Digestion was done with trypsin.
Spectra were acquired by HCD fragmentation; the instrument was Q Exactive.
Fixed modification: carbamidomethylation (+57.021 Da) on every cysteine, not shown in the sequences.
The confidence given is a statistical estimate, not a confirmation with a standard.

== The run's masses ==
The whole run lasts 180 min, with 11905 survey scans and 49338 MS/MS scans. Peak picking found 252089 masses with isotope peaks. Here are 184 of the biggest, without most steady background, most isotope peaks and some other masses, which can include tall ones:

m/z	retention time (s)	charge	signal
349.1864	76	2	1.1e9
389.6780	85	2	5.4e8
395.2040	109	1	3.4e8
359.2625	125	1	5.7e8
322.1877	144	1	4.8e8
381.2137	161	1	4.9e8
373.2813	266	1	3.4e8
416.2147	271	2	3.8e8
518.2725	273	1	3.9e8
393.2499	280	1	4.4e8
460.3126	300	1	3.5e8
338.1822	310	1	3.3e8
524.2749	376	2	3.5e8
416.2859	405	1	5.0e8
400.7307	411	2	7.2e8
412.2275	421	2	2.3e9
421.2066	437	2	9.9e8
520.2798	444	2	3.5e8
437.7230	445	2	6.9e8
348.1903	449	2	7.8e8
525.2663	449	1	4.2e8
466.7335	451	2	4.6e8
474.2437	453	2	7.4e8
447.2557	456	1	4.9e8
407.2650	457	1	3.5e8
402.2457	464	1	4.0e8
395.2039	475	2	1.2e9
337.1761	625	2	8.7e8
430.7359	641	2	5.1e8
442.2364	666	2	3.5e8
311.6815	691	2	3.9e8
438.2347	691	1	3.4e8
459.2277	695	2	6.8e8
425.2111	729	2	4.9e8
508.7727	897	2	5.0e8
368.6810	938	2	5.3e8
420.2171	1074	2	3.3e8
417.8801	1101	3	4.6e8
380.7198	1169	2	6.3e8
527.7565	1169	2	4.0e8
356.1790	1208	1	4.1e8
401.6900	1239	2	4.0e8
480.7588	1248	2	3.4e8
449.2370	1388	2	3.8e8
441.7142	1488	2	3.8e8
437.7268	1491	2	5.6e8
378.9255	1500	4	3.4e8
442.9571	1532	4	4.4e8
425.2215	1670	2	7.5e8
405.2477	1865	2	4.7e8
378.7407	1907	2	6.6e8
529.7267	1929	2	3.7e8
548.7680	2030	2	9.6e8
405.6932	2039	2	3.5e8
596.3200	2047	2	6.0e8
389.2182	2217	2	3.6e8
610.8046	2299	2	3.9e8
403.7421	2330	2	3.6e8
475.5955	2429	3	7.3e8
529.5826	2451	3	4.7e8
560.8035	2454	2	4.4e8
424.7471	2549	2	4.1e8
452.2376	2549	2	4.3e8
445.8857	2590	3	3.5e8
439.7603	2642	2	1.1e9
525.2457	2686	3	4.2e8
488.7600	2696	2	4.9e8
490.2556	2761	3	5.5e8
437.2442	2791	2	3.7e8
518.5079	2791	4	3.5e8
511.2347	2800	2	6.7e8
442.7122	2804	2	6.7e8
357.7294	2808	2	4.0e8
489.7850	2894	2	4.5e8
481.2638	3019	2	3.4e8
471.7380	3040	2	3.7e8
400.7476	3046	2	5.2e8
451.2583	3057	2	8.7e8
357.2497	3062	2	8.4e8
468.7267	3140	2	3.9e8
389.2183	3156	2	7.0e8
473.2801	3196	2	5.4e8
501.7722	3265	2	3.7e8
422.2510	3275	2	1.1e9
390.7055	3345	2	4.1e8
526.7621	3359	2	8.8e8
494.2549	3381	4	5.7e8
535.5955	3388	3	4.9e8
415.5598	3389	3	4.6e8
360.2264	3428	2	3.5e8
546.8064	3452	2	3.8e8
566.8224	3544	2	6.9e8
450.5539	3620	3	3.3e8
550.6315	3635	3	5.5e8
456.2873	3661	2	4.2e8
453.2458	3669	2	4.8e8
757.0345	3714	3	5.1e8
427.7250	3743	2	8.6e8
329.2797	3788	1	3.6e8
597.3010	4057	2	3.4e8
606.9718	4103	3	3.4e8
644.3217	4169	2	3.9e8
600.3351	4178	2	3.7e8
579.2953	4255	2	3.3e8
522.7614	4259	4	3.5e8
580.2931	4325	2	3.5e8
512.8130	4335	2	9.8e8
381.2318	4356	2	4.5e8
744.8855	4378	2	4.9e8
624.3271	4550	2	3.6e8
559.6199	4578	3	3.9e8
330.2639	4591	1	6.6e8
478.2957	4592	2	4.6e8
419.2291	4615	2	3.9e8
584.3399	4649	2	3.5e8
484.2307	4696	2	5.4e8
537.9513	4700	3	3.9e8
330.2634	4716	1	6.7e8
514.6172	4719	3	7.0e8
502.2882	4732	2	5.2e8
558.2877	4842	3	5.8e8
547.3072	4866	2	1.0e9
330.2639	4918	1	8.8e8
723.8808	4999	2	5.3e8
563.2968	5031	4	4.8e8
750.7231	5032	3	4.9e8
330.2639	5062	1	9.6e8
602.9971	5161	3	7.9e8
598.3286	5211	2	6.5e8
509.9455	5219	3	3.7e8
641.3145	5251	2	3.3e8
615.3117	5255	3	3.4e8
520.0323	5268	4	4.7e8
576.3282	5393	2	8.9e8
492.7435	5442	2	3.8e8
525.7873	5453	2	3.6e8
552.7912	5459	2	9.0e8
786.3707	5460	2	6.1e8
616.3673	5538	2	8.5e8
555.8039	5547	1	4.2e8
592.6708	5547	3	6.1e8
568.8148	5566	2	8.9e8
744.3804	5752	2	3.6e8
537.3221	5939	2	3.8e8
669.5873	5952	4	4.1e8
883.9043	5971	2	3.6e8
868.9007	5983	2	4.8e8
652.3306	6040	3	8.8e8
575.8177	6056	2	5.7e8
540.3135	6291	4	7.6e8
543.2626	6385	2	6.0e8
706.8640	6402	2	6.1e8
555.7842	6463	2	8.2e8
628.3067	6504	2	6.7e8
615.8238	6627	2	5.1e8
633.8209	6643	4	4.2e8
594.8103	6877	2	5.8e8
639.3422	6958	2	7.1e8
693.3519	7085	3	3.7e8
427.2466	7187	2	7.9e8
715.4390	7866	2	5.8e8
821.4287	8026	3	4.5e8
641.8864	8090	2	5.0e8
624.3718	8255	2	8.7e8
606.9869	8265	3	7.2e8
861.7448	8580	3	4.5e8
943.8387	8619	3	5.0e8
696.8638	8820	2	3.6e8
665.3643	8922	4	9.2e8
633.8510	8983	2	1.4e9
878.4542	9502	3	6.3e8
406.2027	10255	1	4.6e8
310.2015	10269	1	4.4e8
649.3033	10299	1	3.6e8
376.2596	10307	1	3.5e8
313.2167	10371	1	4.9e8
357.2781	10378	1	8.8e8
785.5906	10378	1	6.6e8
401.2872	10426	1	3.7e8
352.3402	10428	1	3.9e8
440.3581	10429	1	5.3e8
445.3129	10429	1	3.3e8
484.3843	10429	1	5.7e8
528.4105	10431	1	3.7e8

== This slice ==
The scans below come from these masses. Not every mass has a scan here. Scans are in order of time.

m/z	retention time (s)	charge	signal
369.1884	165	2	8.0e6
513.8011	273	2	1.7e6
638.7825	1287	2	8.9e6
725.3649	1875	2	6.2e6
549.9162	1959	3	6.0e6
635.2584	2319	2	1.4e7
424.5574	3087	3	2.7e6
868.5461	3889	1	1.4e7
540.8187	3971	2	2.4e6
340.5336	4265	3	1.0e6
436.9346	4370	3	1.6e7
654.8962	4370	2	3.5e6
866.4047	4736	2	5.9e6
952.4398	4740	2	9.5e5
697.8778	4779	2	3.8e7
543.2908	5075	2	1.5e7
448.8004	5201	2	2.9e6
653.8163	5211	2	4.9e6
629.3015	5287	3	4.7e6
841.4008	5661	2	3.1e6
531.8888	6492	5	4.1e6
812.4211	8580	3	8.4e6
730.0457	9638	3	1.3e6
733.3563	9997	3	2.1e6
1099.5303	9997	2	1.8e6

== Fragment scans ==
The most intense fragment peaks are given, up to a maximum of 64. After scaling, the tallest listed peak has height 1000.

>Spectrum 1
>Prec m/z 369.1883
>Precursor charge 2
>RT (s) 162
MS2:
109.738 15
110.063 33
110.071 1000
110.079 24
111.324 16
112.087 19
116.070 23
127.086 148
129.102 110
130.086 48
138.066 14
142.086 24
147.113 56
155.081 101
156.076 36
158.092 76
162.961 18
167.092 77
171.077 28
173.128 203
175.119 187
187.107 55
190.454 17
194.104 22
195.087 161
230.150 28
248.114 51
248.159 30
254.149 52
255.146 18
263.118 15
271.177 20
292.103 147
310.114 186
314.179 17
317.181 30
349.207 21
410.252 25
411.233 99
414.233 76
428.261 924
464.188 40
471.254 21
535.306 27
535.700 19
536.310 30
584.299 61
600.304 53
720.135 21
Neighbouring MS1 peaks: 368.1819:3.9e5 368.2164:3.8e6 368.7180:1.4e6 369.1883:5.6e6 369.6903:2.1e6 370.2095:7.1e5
Fragment annotation: y1 175.12, y4 428.26, y6 600.30, b2 195.09, b3 310.11, b5 464.19, y1-NH3 158.09, y3-NH3 314.18, y4-H2O 410.25, y4-NH3 411.23, b3-H2O 292.10, a2 167.09, PG-CO internal 127.09, PG internal 155.08, PGV internal 254.15, H immonium 110.07, R-NH3 immonium 112.09
Candidate sequences: {"HGDPGVR": "near certain, 98%"}

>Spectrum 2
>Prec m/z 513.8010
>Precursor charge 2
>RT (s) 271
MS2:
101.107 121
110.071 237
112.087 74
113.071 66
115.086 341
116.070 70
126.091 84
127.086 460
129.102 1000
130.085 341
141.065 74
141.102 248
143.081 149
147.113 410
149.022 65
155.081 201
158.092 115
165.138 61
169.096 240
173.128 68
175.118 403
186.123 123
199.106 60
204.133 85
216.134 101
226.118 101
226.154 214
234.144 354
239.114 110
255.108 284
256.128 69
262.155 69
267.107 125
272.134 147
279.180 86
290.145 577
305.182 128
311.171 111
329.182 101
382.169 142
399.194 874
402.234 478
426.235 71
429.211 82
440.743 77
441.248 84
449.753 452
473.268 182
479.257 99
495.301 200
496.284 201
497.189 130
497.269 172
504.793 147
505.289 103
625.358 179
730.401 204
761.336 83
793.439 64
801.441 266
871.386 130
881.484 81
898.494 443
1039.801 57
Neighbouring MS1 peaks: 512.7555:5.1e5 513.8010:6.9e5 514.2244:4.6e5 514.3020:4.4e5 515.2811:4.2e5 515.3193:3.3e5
Fragment annotation: y1 147.11, y2 234.14, y3 305.18, y4 402.23, y5 473.27, y7 730.40, y8 801.44, y9 898.49, y9²⁺ 449.75, b2 226.15, b4 426.24, b6 625.36, b9²⁺ 440.74, y1-H2O 129.10, y1-NH3 130.09, y2-H2O 216.13, y9-NH3 881.48, b3-H2O 279.18, a1 101.11, prec-H2O²⁺ 504.79, prec-NH3²⁺ 505.29, PAS internal 256.13, AEK-H2O internal 311.17, AEK internal 329.18, PAEKA internal 497.27, b9²⁺+i 441.25
Candidate sequences: {"KPAEKAPASK": "near certain, 99%"}

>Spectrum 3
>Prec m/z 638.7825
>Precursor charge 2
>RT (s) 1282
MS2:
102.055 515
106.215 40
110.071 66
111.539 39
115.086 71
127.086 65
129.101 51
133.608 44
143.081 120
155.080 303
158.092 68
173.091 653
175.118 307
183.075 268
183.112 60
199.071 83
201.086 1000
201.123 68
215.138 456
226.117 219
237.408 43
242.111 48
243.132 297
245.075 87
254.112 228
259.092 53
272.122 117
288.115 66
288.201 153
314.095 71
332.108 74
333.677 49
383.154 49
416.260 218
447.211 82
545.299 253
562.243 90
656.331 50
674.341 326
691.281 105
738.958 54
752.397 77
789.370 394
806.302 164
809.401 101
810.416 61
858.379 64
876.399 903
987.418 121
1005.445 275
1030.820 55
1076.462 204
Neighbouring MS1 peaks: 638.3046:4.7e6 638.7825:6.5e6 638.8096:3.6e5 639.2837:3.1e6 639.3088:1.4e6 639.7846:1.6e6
Fragment annotation: y1 175.12, y2 288.20, y3 416.26, y4 545.30, y5 674.34, y6 789.37, y7 876.40, y8 1005.45, b2 201.09, b3 272.12, y1-NH3 158.09, y5-H2O 656.33, b2-H2O 183.08, b3-H2O 254.11, b4-H2O 383.15, a1 102.06, a2 173.09, AA-CO internal 115.09, AA internal 143.08, DE internal 245.08, EE internal 259.09, AES internal 288.12, ESD-H2O internal 314.10, ESD internal 332.11
Candidate sequences: {"EAAESDEEQIR": "near certain, 99%"}

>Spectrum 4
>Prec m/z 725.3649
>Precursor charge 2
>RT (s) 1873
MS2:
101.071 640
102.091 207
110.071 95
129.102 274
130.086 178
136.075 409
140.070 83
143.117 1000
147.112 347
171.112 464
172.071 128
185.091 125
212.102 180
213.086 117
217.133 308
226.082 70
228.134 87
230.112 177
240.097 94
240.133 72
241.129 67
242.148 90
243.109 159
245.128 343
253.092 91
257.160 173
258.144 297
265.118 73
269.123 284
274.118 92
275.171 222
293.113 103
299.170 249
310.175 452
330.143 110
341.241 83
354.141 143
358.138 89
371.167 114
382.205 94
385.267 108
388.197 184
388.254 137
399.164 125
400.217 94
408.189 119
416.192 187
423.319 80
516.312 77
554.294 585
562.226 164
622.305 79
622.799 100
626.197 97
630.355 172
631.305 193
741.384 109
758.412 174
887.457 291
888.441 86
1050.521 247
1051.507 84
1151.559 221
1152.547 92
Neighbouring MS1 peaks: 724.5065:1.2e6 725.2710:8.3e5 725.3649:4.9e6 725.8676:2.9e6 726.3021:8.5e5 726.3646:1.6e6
Fragment annotation: y1 147.11, y2 275.17, y3 388.25, y4 516.31, y5 630.36, y6 758.41, y7 887.46, y8 1050.52, y9 1151.56, b2 171.11, b3 299.17, b4 400.22, y1-H2O 129.10, y1-NH3 130.09, y2-H2O 257.16, y2-NH3 258.14, y6-NH3 741.38, y10-H2O²⁺ 631.31, b4-H2O 382.21, a2 143.12, QT-H2O internal 212.10, VQ internal 228.13, QT internal 230.11, QI internal 242.15, QN internal 243.11, TY internal 265.12, YE internal 293.11, QNQ internal 371.17, Q immonium 101.07, Y immonium 136.08
Candidate sequences: {"AVQTYEQNQIQK": "near certain, 99%"}

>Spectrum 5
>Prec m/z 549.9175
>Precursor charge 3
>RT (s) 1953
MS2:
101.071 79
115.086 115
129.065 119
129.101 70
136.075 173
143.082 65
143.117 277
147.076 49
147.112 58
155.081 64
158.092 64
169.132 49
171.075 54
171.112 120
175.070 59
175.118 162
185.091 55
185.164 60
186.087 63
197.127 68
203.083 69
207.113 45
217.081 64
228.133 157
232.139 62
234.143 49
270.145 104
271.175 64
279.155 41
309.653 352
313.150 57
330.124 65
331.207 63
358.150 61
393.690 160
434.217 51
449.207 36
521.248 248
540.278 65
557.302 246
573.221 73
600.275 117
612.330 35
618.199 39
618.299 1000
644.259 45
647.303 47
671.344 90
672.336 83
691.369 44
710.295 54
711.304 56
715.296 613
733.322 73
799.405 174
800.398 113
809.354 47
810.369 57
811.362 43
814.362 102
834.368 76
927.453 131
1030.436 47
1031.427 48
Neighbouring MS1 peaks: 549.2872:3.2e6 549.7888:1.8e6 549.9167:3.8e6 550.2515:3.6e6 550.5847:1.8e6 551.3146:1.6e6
Fragment annotation: y1 175.12, y3 434.22, y4 521.25, y5 618.30, y5²⁺ 309.65, y6 733.32, y7 834.37, b2 143.08, b6 600.28, b7 715.30, b7²⁺ 358.15, b8 814.36, b10 1030.44, y1-NH3 158.09, y9-NH3 1031.43, b9-H2O²⁺ 449.21, a2 115.09, AG internal 129.07, PS internal 185.09, TD internal 217.08, PSQ internal 313.15, Q immonium 101.07
Candidate sequences: {"AAGREDDVTDPSQMR": "near certain, 99%"}

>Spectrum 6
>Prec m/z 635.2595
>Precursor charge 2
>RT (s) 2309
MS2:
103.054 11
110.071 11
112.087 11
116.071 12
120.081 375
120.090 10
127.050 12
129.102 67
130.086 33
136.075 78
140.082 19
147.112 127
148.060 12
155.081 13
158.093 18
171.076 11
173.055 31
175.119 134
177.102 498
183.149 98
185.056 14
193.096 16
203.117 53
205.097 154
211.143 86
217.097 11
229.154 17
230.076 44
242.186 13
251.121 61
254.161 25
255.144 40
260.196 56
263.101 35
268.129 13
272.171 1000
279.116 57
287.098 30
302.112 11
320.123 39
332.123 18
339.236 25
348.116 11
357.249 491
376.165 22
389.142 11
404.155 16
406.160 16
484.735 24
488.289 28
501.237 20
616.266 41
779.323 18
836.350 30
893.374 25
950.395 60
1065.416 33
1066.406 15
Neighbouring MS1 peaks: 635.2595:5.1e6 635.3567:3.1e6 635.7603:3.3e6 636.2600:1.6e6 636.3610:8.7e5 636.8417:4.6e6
Fragment annotation: y1 175.12, y2 272.17, y4 501.24, y5 616.27, y6 779.32, y7 836.35, y8 893.37, y9 950.40, y10 1065.42, b2 205.10, b3 320.12, y1-NH3 158.09, y2-H2O 254.16, y2-NH3 255.14, b3-H2O 302.11, a2 177.10, DG internal 173.06, DN internal 230.08, FD internal 263.10, DGGG internal 287.10, R-NH3 immonium 112.09, F immonium 120.08, Y immonium 136.08
Candidate sequences: {"GFDGGGYDNDPR": "near certain, 99%"}

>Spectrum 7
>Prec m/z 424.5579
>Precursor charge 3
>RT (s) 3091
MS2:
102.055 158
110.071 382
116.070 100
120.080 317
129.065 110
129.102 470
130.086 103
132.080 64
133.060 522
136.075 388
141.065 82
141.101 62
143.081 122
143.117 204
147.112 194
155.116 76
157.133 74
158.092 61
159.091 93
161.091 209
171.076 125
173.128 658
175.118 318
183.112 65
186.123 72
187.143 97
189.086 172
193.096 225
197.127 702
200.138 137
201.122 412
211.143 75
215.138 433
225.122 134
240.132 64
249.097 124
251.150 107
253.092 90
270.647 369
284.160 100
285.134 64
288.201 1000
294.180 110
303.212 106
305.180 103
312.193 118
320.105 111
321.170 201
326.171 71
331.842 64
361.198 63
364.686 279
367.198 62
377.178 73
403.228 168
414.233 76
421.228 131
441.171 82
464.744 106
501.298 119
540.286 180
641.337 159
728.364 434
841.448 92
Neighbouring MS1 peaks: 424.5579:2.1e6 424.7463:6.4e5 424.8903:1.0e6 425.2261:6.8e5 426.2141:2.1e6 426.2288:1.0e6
Fragment annotation: y1 175.12, y2 288.20, y3 403.23, y4 540.29, y4²⁺ 270.65, y5 641.34, y5²⁺ 321.17, y6 728.36, y6²⁺ 364.69, y7 841.45, y7²⁺ 421.23, y8²⁺ 464.74, y1-NH3 158.09, b2-H2O 225.12, b3-H2O 326.17, a1 102.06, a2 215.14, STHD internal 441.17, H immonium 110.07
Candidate sequences: {"ELTSLSTHDLR": "near certain, 99%"}

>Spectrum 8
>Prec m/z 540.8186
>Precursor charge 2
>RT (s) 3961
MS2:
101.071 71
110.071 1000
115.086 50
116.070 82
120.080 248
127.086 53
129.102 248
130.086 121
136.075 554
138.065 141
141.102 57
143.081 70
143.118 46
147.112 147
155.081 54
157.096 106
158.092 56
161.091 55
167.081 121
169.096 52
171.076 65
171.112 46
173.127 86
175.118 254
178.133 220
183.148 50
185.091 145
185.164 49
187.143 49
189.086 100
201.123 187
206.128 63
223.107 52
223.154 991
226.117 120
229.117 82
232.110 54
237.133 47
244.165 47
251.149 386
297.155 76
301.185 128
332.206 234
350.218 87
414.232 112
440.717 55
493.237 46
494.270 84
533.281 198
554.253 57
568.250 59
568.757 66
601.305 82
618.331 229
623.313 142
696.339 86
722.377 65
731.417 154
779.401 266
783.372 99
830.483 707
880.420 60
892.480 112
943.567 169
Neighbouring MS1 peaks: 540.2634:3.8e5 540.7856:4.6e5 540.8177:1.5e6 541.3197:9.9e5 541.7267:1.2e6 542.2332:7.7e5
Fragment annotation: y1 175.12, y5 618.33, y6 731.42, y7 830.48, y8 943.57, b2 251.15, b3 350.22, y1-NH3 158.09, y5-NH3 601.31, b3-H2O 332.21, a2 223.15, PQ internal 226.12, PQA internal 297.16, Q immonium 101.07, H immonium 110.07, F immonium 120.08
Candidate sequences: {"HIVLPQAFR": "near certain, 99%"}

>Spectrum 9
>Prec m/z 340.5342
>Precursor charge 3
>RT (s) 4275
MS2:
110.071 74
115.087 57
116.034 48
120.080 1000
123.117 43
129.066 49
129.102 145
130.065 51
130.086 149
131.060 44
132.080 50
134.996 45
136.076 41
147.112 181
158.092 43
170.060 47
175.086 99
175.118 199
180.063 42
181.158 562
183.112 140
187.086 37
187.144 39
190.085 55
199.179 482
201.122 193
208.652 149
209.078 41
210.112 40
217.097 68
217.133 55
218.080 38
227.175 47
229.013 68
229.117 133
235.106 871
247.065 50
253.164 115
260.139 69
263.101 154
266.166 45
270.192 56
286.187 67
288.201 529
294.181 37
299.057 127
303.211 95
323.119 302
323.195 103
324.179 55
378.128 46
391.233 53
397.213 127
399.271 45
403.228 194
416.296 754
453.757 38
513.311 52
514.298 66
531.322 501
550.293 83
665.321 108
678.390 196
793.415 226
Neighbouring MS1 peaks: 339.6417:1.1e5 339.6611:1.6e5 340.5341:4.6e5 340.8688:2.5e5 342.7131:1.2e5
Fragment annotation: y1 175.12, y2 288.20, y3 416.30, y3²⁺ 208.65, y4 531.32, y4²⁺ 266.17, y5 678.39, y6 793.42, y6²⁺ 397.21, y7²⁺ 453.76, b2 227.18, y1-NH3 158.09, y2-H2O 270.19, y3-NH3 399.27, y4-H2O 513.31, y4-NH3 514.30, a2 199.18, ID-CO internal 201.12, ID internal 229.12, DF-CO internal 235.11, DF internal 263.10, DFD internal 378.13, F immonium 120.08
Candidate sequences: {"IIDFDKLR": "likely, 65%", "IIDDFKLR": "long shot, 10%"}
These differ by one swap of neighbours.

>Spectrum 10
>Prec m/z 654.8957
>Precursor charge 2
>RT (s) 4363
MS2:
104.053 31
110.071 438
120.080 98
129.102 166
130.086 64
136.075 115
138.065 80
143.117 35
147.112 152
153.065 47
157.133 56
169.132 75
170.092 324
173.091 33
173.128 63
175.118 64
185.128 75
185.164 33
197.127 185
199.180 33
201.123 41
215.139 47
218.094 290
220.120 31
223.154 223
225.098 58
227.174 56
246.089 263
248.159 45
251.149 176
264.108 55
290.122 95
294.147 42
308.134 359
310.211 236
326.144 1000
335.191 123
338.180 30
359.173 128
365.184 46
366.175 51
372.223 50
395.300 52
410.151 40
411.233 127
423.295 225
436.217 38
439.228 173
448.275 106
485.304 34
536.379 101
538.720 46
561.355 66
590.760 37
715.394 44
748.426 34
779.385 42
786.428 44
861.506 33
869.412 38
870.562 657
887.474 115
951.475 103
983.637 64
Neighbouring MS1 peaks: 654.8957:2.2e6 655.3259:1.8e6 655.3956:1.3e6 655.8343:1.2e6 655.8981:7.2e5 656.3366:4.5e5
Fragment annotation: y1 147.11, y2 248.16, y3 335.19, y4 448.28, y5 561.36, y8 870.56, y9 983.64, b3 326.14, b4 439.23, b7 748.43, b8 861.51, y1-H2O 129.10, y1-NH3 130.09, b3-H2O 308.13, a4 411.23, PV-CO internal 169.13, IS-CO internal 173.13, PV internal 197.13, II-CO internal 199.18, IS internal 201.12, HI-CO internal 223.15, SH internal 225.10, II internal 227.17, HI internal 251.15, IPV internal 310.21, SHI internal 338.18, IPVI internal 423.30, PVIII internal 536.38, H immonium 110.07
Candidate sequences: {"TSHIPVIIISTK": "near certain, 99%"}

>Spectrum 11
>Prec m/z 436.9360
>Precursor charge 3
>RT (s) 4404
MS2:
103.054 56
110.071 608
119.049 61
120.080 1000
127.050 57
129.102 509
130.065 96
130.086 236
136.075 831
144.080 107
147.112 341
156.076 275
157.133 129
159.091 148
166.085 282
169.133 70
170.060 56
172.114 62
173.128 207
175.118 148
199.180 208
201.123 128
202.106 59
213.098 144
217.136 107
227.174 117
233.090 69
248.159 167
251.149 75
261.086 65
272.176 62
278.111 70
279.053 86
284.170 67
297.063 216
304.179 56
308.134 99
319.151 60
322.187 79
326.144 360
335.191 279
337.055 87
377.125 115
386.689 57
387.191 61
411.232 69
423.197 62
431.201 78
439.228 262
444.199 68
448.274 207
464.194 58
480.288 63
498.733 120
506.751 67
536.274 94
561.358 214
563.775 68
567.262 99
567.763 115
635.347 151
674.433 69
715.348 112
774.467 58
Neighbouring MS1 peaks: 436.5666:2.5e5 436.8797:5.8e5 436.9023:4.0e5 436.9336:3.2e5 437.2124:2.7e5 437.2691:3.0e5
Same neutral mass as scan 10, at another charge. Recurring here: that scan's b3, b4, y1, y2, y3, y4 and y5.
Fragment annotation: y1 147.11, y2 248.16, y3 335.19, y4 448.27, y5 561.36, b3 326.14, b4 439.23, b6 635.35, y1-H2O 129.10, y1-NH3 130.09, y3-H2O²⁺ 159.09, y5-H2O²⁺ 272.18, b3-H2O 308.13, a4 411.23, H immonium 110.07
Candidate sequences: {"TSHIPVIIISTK": "near certain, 99%"}

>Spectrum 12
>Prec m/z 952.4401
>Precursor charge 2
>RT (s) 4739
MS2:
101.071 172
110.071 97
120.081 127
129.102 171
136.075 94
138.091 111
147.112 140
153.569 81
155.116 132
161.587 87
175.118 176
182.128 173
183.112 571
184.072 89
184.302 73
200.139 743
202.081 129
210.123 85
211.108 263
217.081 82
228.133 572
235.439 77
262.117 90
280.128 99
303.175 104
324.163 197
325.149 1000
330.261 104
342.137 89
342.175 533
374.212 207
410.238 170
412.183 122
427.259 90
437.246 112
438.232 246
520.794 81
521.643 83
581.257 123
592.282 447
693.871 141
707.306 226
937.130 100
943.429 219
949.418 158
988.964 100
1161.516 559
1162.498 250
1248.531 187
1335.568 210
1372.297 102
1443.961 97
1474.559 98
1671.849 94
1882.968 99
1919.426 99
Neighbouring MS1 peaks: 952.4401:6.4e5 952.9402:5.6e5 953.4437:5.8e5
Fragment annotation: y1 175.12, y2 303.18, y3 374.21, y5 592.28, y6 707.31, y8 949.42, y10 1161.52, y10²⁺ 581.26, y11 1248.53, y12 1335.57, b2 228.13, b3 342.18, b2-H2O 210.12, b2-NH3 211.11, b3-H2O 324.16, b3-NH3 325.15, b4-H2O 437.25, b4-NH3 438.23, a1 101.07, a2 200.14, prec-H2O²⁺ 943.43, NS internal 202.08
Candidate sequences: {"QVNLNSSPDEIDSMAQR": "near certain, 99%"}

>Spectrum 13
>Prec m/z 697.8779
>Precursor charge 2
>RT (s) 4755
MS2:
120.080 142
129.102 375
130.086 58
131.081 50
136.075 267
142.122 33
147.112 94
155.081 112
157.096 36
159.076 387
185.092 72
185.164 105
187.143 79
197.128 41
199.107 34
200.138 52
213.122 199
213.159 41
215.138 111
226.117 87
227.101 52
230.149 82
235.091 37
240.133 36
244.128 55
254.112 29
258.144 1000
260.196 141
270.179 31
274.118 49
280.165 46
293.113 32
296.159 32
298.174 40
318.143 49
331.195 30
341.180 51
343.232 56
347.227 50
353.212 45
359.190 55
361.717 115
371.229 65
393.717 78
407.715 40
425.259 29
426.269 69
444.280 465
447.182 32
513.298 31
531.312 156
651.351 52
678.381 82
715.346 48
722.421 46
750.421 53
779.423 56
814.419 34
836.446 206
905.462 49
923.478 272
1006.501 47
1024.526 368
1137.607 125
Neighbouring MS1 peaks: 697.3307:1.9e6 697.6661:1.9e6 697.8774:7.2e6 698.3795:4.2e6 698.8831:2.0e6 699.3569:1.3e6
Fragment annotation: y1 147.11, y2 260.20, y3 347.23, y4 444.28, y5 531.31, y6 678.38, y7 779.42, y8 836.45, y9 923.48, y10 1024.53, y11 1137.61, b2 159.08, b3 258.14, b4 371.23, y1-H2O 129.10, y1-NH3 130.09, y4-H2O 426.27, y5-H2O 513.30, y9-H2O 905.46, b3-H2O 240.13, a2 131.08, a3 230.15, a4 343.23, GV internal 157.10, SP internal 185.09, VI-CO internal 185.16, IT-CO internal 187.14, IT-H2O internal 197.13, VI internal 213.16, IT internal 215.14, GVI internal 270.18, PSL-H2O internal 280.17, PSL internal 298.17, ITSG internal 359.19, F immonium 120.08
Candidate sequences: {"TGVITSGTFSPSLK": "near certain, 99%"}

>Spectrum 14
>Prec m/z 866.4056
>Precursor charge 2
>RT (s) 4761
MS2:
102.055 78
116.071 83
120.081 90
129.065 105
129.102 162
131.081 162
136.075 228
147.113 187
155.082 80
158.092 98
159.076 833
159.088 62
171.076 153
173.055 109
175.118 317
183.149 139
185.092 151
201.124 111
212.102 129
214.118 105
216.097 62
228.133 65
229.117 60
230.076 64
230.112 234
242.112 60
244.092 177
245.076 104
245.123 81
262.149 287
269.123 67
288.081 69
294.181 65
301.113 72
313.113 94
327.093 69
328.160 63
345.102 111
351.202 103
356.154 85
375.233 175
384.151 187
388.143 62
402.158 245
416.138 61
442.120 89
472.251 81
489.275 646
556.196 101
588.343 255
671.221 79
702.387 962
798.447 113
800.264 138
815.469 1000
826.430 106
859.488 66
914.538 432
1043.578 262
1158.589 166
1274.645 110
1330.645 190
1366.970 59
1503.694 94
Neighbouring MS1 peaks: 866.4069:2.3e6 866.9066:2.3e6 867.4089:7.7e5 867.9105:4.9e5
Fragment annotation: y1 175.12, y2 262.15, y3 375.23, y4 489.28, y5 588.34, y6 702.39, y7 815.47, y8 914.54, y9 1043.58, y12 1330.65, b2 159.08, b3 230.11, b5 402.16, y1-NH3 158.09, y2-NH3 245.12, y4-NH3 472.25, y7-NH3 798.45, b3-H2O 212.10, b4-H2O 269.12, b5-H2O 384.15, b7-H2O 556.20, b8-H2O 671.22, b9-H2O 800.26, a2 131.08, GA internal 129.07, GD internal 173.06, LS internal 201.12, NV internal 214.12, IN internal 228.13, EV internal 229.12, GDG internal 230.08, AGD internal 244.09, DE internal 245.08, DGD internal 288.08, GAGD internal 301.11, NVN internal 328.16, GDGD internal 345.10, E immonium 102.06
Candidate sequences: {"TGAGDGDDEVINVNLSR": "near certain, 99%"}

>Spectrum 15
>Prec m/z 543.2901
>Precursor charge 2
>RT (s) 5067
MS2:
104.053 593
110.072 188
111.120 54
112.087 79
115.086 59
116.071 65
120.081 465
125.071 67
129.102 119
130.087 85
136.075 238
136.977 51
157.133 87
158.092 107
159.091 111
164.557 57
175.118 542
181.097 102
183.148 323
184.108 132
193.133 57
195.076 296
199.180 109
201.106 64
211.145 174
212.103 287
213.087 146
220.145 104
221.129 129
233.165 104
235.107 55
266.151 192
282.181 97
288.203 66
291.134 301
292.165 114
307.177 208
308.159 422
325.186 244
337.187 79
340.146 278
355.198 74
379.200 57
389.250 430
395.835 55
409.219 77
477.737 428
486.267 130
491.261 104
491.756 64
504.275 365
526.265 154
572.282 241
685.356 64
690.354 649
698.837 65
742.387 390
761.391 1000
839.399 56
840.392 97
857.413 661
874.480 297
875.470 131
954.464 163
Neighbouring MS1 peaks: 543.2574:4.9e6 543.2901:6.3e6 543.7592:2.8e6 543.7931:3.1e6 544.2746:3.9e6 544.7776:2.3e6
Fragment annotation: y1 175.12, y2 288.20, y3 389.25, y4 504.28, y5 690.35, y6 761.39, y7 874.48, y8²⁺ 486.27, b2 212.10, b3 325.19, y1-NH3 158.09, b2-NH3 195.08, b3-H2O 307.18, b3-NH3 308.16, b4-NH3 379.20, a2 184.11, PL-CO internal 183.15, PL internal 211.15, PLA internal 282.18, R-NH3 immonium 112.09, W immonium 159.09
Candidate sequences: {"NPLAWDTIR": "near certain, 99%"}

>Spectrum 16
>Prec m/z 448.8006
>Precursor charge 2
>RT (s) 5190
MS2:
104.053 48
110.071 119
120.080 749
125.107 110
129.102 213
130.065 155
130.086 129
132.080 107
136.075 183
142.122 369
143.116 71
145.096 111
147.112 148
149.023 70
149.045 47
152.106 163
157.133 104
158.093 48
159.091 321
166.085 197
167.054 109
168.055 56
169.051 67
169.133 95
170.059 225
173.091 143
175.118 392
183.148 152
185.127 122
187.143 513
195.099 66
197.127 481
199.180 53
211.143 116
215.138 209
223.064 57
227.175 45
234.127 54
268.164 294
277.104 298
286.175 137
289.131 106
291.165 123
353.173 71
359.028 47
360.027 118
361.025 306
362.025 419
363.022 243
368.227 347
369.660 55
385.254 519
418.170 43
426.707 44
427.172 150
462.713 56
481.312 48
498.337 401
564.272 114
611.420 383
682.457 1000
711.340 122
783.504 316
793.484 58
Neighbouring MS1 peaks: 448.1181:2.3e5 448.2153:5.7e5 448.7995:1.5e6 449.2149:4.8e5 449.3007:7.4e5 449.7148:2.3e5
Fragment annotation: y1 175.12, y3 385.25, y4 498.34, y5 611.42, y6 682.46, y7 783.50, b2 215.14, b3 286.18, y1-NH3 158.09, y3-NH3 368.23, y4-NH3 481.31, b2-H2O 197.13, b3-H2O 268.16, a2 187.14, TA-CO internal 145.10, AL-CO internal 157.13, TA internal 173.09, LP-CO internal 183.15, AL internal 185.13, LL-CO internal 199.18, LP internal 211.14, LL internal 227.18
Candidate sequences: {"LTALLPIR": "near certain, 99%"}

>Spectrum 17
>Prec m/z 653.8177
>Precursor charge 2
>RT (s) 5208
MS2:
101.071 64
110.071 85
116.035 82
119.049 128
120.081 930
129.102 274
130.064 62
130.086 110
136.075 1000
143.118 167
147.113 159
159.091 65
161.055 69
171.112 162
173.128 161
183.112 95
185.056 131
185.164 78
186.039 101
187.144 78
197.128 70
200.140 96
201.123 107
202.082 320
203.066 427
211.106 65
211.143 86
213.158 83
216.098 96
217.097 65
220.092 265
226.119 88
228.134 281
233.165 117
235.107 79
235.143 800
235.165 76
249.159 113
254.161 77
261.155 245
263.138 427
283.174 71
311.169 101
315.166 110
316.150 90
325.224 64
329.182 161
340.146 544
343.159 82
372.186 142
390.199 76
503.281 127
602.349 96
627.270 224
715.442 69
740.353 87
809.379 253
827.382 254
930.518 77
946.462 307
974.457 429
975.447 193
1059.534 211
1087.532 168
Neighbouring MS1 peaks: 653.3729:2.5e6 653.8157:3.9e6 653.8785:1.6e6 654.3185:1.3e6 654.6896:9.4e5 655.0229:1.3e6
Fragment annotation: y2 220.09, b2 254.16, b5 627.27, b6 740.35, b7 827.38, b8 974.46, b9 1087.53, y2-H2O 202.08, y2-NH3 203.07, y3-H2O 315.17, y3-NH3 316.15, b7-H2O 809.38, a8 946.46, F immonium 120.08
Candidate sequences: {"RPEEDLSFLNS": "very likely, 90%"}

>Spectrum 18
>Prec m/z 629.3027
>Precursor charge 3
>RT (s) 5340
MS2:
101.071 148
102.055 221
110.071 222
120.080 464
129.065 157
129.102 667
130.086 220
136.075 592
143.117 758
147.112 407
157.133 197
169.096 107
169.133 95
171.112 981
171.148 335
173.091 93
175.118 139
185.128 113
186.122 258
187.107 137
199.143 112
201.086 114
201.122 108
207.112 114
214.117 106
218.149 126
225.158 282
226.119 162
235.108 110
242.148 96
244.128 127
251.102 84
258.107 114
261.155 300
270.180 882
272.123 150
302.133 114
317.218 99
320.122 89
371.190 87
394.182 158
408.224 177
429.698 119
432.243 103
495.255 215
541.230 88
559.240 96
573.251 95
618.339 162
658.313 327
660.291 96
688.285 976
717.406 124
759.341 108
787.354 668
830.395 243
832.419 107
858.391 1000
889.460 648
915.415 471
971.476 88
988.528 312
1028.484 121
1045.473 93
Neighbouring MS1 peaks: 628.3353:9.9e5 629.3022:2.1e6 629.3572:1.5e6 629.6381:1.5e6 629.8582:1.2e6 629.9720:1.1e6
Fragment annotation: y1 147.11, y2 261.16, y3 408.22, y4 495.26, y5 658.31, y8 915.42, b5 559.24, b6 688.29, b7 787.35, b7²⁺ 394.18, b8 858.39, b8²⁺ 429.70, b9 971.48, y1-H2O 129.10, y1-NH3 130.09, y2-NH3 244.13, b5-H2O 541.23, a6 660.29, a8 830.40, GA-CO internal 101.07, GA internal 129.07, VA-CO internal 143.12, AL-CO internal 157.13, VA internal 171.11, AT internal 173.09, AL internal 185.13, AE internal 201.09, SF-CO internal 207.11, SF internal 235.11, ALG internal 242.15, YS internal 251.10, GAE internal 258.11, ATE internal 302.13, LGAE internal 371.19, E immonium 102.06, F immonium 120.08, Y immonium 136.08
Candidate sequences: {"DRDATEVALGAEYSFNK": "near certain, 98%"}

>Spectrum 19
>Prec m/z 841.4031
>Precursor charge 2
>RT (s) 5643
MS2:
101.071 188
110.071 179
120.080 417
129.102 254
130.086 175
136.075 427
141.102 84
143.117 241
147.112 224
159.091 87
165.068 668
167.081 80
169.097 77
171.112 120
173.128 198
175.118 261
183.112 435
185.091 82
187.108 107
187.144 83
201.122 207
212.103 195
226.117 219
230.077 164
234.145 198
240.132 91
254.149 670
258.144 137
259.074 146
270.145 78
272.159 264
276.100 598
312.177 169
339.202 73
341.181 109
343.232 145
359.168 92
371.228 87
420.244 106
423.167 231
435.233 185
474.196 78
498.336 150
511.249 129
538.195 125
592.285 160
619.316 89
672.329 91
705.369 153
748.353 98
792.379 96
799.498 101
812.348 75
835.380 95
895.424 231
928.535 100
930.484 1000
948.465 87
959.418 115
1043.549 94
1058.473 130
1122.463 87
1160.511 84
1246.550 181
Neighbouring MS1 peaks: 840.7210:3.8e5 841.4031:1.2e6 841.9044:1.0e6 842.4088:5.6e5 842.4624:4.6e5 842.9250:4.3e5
Fragment annotation: y1 147.11, y2 234.15, y4 420.24, y6 592.29, y7 705.37, y9 930.48, b2 276.10, b3 423.17, b4 538.20, y1-H2O 129.10, y1-NH3 130.09, b2-CH4SO 212.10, b2-NH3 259.07, b3-CH4SO 359.17, b4-CH4SO 474.20, b8-H2O 959.42, LPQ internal 339.20, PQLGD internal 511.25, Q immonium 101.07, F immonium 120.08
Candidate sequences: {"M[Oxidation]QFDTLPQLGDSVSK": "near certain, 99%"}

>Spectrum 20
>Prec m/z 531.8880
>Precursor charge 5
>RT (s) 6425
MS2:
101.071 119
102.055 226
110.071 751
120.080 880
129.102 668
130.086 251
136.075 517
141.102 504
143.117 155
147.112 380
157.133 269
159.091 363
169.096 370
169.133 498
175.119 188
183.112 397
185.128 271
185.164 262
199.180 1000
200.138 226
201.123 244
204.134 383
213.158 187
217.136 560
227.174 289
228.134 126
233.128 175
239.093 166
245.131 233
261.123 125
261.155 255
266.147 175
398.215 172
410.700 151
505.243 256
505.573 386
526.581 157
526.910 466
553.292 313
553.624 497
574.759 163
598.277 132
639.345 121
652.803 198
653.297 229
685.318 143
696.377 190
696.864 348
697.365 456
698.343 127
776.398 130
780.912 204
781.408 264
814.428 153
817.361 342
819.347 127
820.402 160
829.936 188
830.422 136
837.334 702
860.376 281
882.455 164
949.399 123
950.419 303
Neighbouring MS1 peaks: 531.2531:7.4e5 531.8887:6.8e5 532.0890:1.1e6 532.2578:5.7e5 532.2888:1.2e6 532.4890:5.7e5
Fragment annotation: nothing assigned
Candidate sequences: none found

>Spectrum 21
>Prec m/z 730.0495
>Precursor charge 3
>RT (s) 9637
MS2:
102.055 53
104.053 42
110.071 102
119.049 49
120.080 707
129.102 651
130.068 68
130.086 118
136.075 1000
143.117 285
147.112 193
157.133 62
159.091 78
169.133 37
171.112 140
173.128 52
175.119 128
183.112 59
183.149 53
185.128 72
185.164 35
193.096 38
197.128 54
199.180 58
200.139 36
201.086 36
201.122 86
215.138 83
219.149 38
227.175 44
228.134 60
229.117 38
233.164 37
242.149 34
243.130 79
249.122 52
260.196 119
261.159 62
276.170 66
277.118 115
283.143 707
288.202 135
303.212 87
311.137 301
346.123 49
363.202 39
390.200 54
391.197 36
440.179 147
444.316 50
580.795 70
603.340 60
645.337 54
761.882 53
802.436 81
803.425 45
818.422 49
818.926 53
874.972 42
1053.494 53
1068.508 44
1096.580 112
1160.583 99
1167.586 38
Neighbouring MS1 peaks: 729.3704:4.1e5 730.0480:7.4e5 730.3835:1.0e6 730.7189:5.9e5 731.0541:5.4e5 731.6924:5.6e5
Fragment annotation: y1 147.11, y2 260.20, y4 444.32, y10 1160.58, y10²⁺ 580.80, y13²⁺ 761.88, y14²⁺ 818.42, y15²⁺ 874.97, b2 311.14, b3 440.18, y1-H2O 129.10, y1-NH3 130.09, y10-CH4SO 1096.58, a2 283.14, AL-CO internal 157.13, LS-CO internal 173.13, LS-H2O internal 183.11, AL internal 185.13, LL-CO internal 199.18, EA internal 201.09, LS internal 201.12, LL internal 227.18, EV internal 229.12, FE-CO internal 249.12, FK internal 276.17, FE internal 277.12, SFK internal 363.20, FEL internal 390.20, E immonium 102.06, M immonium 104.05, F immonium 120.08, Y immonium 136.08, y14²⁺+i 818.93
Candidate sequences: {"YFELLSFKPM[Oxidation]DEVEALLK": "very likely, 90%"}

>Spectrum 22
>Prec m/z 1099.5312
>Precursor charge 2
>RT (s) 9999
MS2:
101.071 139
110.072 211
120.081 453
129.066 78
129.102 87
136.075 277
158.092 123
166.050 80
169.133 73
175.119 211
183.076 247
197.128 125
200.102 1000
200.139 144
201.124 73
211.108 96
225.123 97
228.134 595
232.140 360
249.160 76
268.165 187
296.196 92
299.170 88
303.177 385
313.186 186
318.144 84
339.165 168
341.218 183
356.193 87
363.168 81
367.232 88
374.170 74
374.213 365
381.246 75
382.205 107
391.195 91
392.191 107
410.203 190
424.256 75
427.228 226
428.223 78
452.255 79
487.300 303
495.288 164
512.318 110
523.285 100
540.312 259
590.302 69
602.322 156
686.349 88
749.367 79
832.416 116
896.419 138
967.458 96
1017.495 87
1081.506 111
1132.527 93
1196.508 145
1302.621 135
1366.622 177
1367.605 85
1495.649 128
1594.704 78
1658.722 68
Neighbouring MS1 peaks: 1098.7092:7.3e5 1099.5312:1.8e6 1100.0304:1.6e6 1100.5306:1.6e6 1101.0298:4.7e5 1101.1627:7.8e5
Fragment annotation: y1 175.12, y2 232.14, y3 303.18, y4 374.21, y5 487.30, y6 602.32, y7 749.37, y8 896.42, y9 967.46, y10 1081.51, y13 1366.62, y15 1658.72, b2 200.10, b3 313.19, b4 427.23, b5 540.31, b7 832.42, b12 1302.62, y1-NH3 158.09, y11-CH4SO 1132.53, b2-NH3 183.08, b4-NH3 410.20, b5-NH3 523.29, b6-NH3 686.35, a5 512.32, AG internal 129.07, LN-CO internal 200.14, LN internal 228.13, LNL internal 341.22, QLN internal 356.19, NLY internal 391.20, Q immonium 101.07, F immonium 120.08, Y immonium 136.08
Candidate sequences: {"AQLNLYEGLDNAFM[Oxidation]DLAAGR": "near certain, 99%"}

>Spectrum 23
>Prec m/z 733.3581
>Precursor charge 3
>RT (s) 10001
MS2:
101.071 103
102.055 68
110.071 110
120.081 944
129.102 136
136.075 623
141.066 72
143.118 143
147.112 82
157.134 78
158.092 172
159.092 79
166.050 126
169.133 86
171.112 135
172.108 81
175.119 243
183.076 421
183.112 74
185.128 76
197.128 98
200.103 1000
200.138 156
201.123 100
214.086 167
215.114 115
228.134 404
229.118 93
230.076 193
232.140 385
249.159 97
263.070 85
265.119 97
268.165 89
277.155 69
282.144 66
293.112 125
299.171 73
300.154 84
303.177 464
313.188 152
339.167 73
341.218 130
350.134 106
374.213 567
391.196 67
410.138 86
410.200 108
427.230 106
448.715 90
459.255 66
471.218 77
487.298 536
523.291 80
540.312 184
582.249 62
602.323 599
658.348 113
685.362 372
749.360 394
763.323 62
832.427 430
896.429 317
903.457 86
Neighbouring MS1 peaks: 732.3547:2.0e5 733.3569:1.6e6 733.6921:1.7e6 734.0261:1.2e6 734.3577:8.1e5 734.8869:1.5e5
Same neutral mass as scan 22, at another charge and at about the same time. Shared peaks include that scan's y1, y2, y3, y4, y5, y6, y7 and y8.
Fragment annotation: y1 175.12, y2 232.14, y3 303.18, y4 374.21, y5 487.30, y6 602.32, y7 749.36, y8 896.43, y8²⁺ 448.72, b2 200.10, b3 313.19, b4 427.23, b5 540.31, y1-NH3 158.09, y2-NH3 215.11, y8-CH4SO 832.43, b2-NH3 183.08, b4-NH3 410.20, b5-NH3 523.29, b6-H2O 685.36, a2 172.11, GL-CO internal 143.12, LA-CO internal 157.13, GL internal 171.11, LA internal 185.13, LN-CO internal 200.14, LD-CO internal 201.12, LN internal 228.13, LD internal 229.12, DN internal 230.08, LY-CO internal 249.16, M[Oxidation]D internal 263.07, YE-CO internal 265.12, LY internal 277.16, EGL-H2O internal 282.14, YE internal 293.11, EGL internal 300.15, LNL internal 341.22, YEG internal 350.13, NLY internal 391.20, FM[Oxidation]D internal 410.14, Q immonium 101.07, E immonium 102.06, F immonium 120.08, Y immonium 136.08
Candidate sequences: {"AQLNLYEGLDNAFM[Oxidation]DLAAGR": "near certain, 99%"}

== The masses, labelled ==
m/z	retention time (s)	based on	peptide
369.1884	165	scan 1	HGDPGVR
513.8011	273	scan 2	KPAEKAPASK
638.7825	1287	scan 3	EAAESDEEQIR
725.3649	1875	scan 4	AVQTYEQNQIQK
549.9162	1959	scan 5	AAGREDDVTDPSQMR
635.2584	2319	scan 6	GFDGGGYDNDPR
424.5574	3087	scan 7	ELTSLSTHDLR
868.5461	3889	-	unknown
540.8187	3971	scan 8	HIVLPQAFR
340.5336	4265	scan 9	IIDFDKLR (uncertain)
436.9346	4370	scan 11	TSHIPVIIISTK
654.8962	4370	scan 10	TSHIPVIIISTK
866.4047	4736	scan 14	TGAGDGDDEVINVNLSR
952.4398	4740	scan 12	QVNLNSSPDEIDSMAQR
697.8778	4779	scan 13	TGVITSGTFSPSLK
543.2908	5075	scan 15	NPLAWDTIR
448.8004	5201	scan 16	LTALLPIR
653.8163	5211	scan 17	RPEEDLSFLNS
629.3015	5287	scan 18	DRDATEVALGAEYSFNK
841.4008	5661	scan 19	M[Oxidation]QFDTLPQLGDSVSK
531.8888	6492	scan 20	unknown
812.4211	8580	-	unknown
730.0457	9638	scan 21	YFELLSFKPM[Oxidation]DEVEALLK
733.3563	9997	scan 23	AQLNLYEGLDNAFM[Oxidation]DLAAGR
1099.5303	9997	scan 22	AQLNLYEGLDNAFM[Oxidation]DLAAGR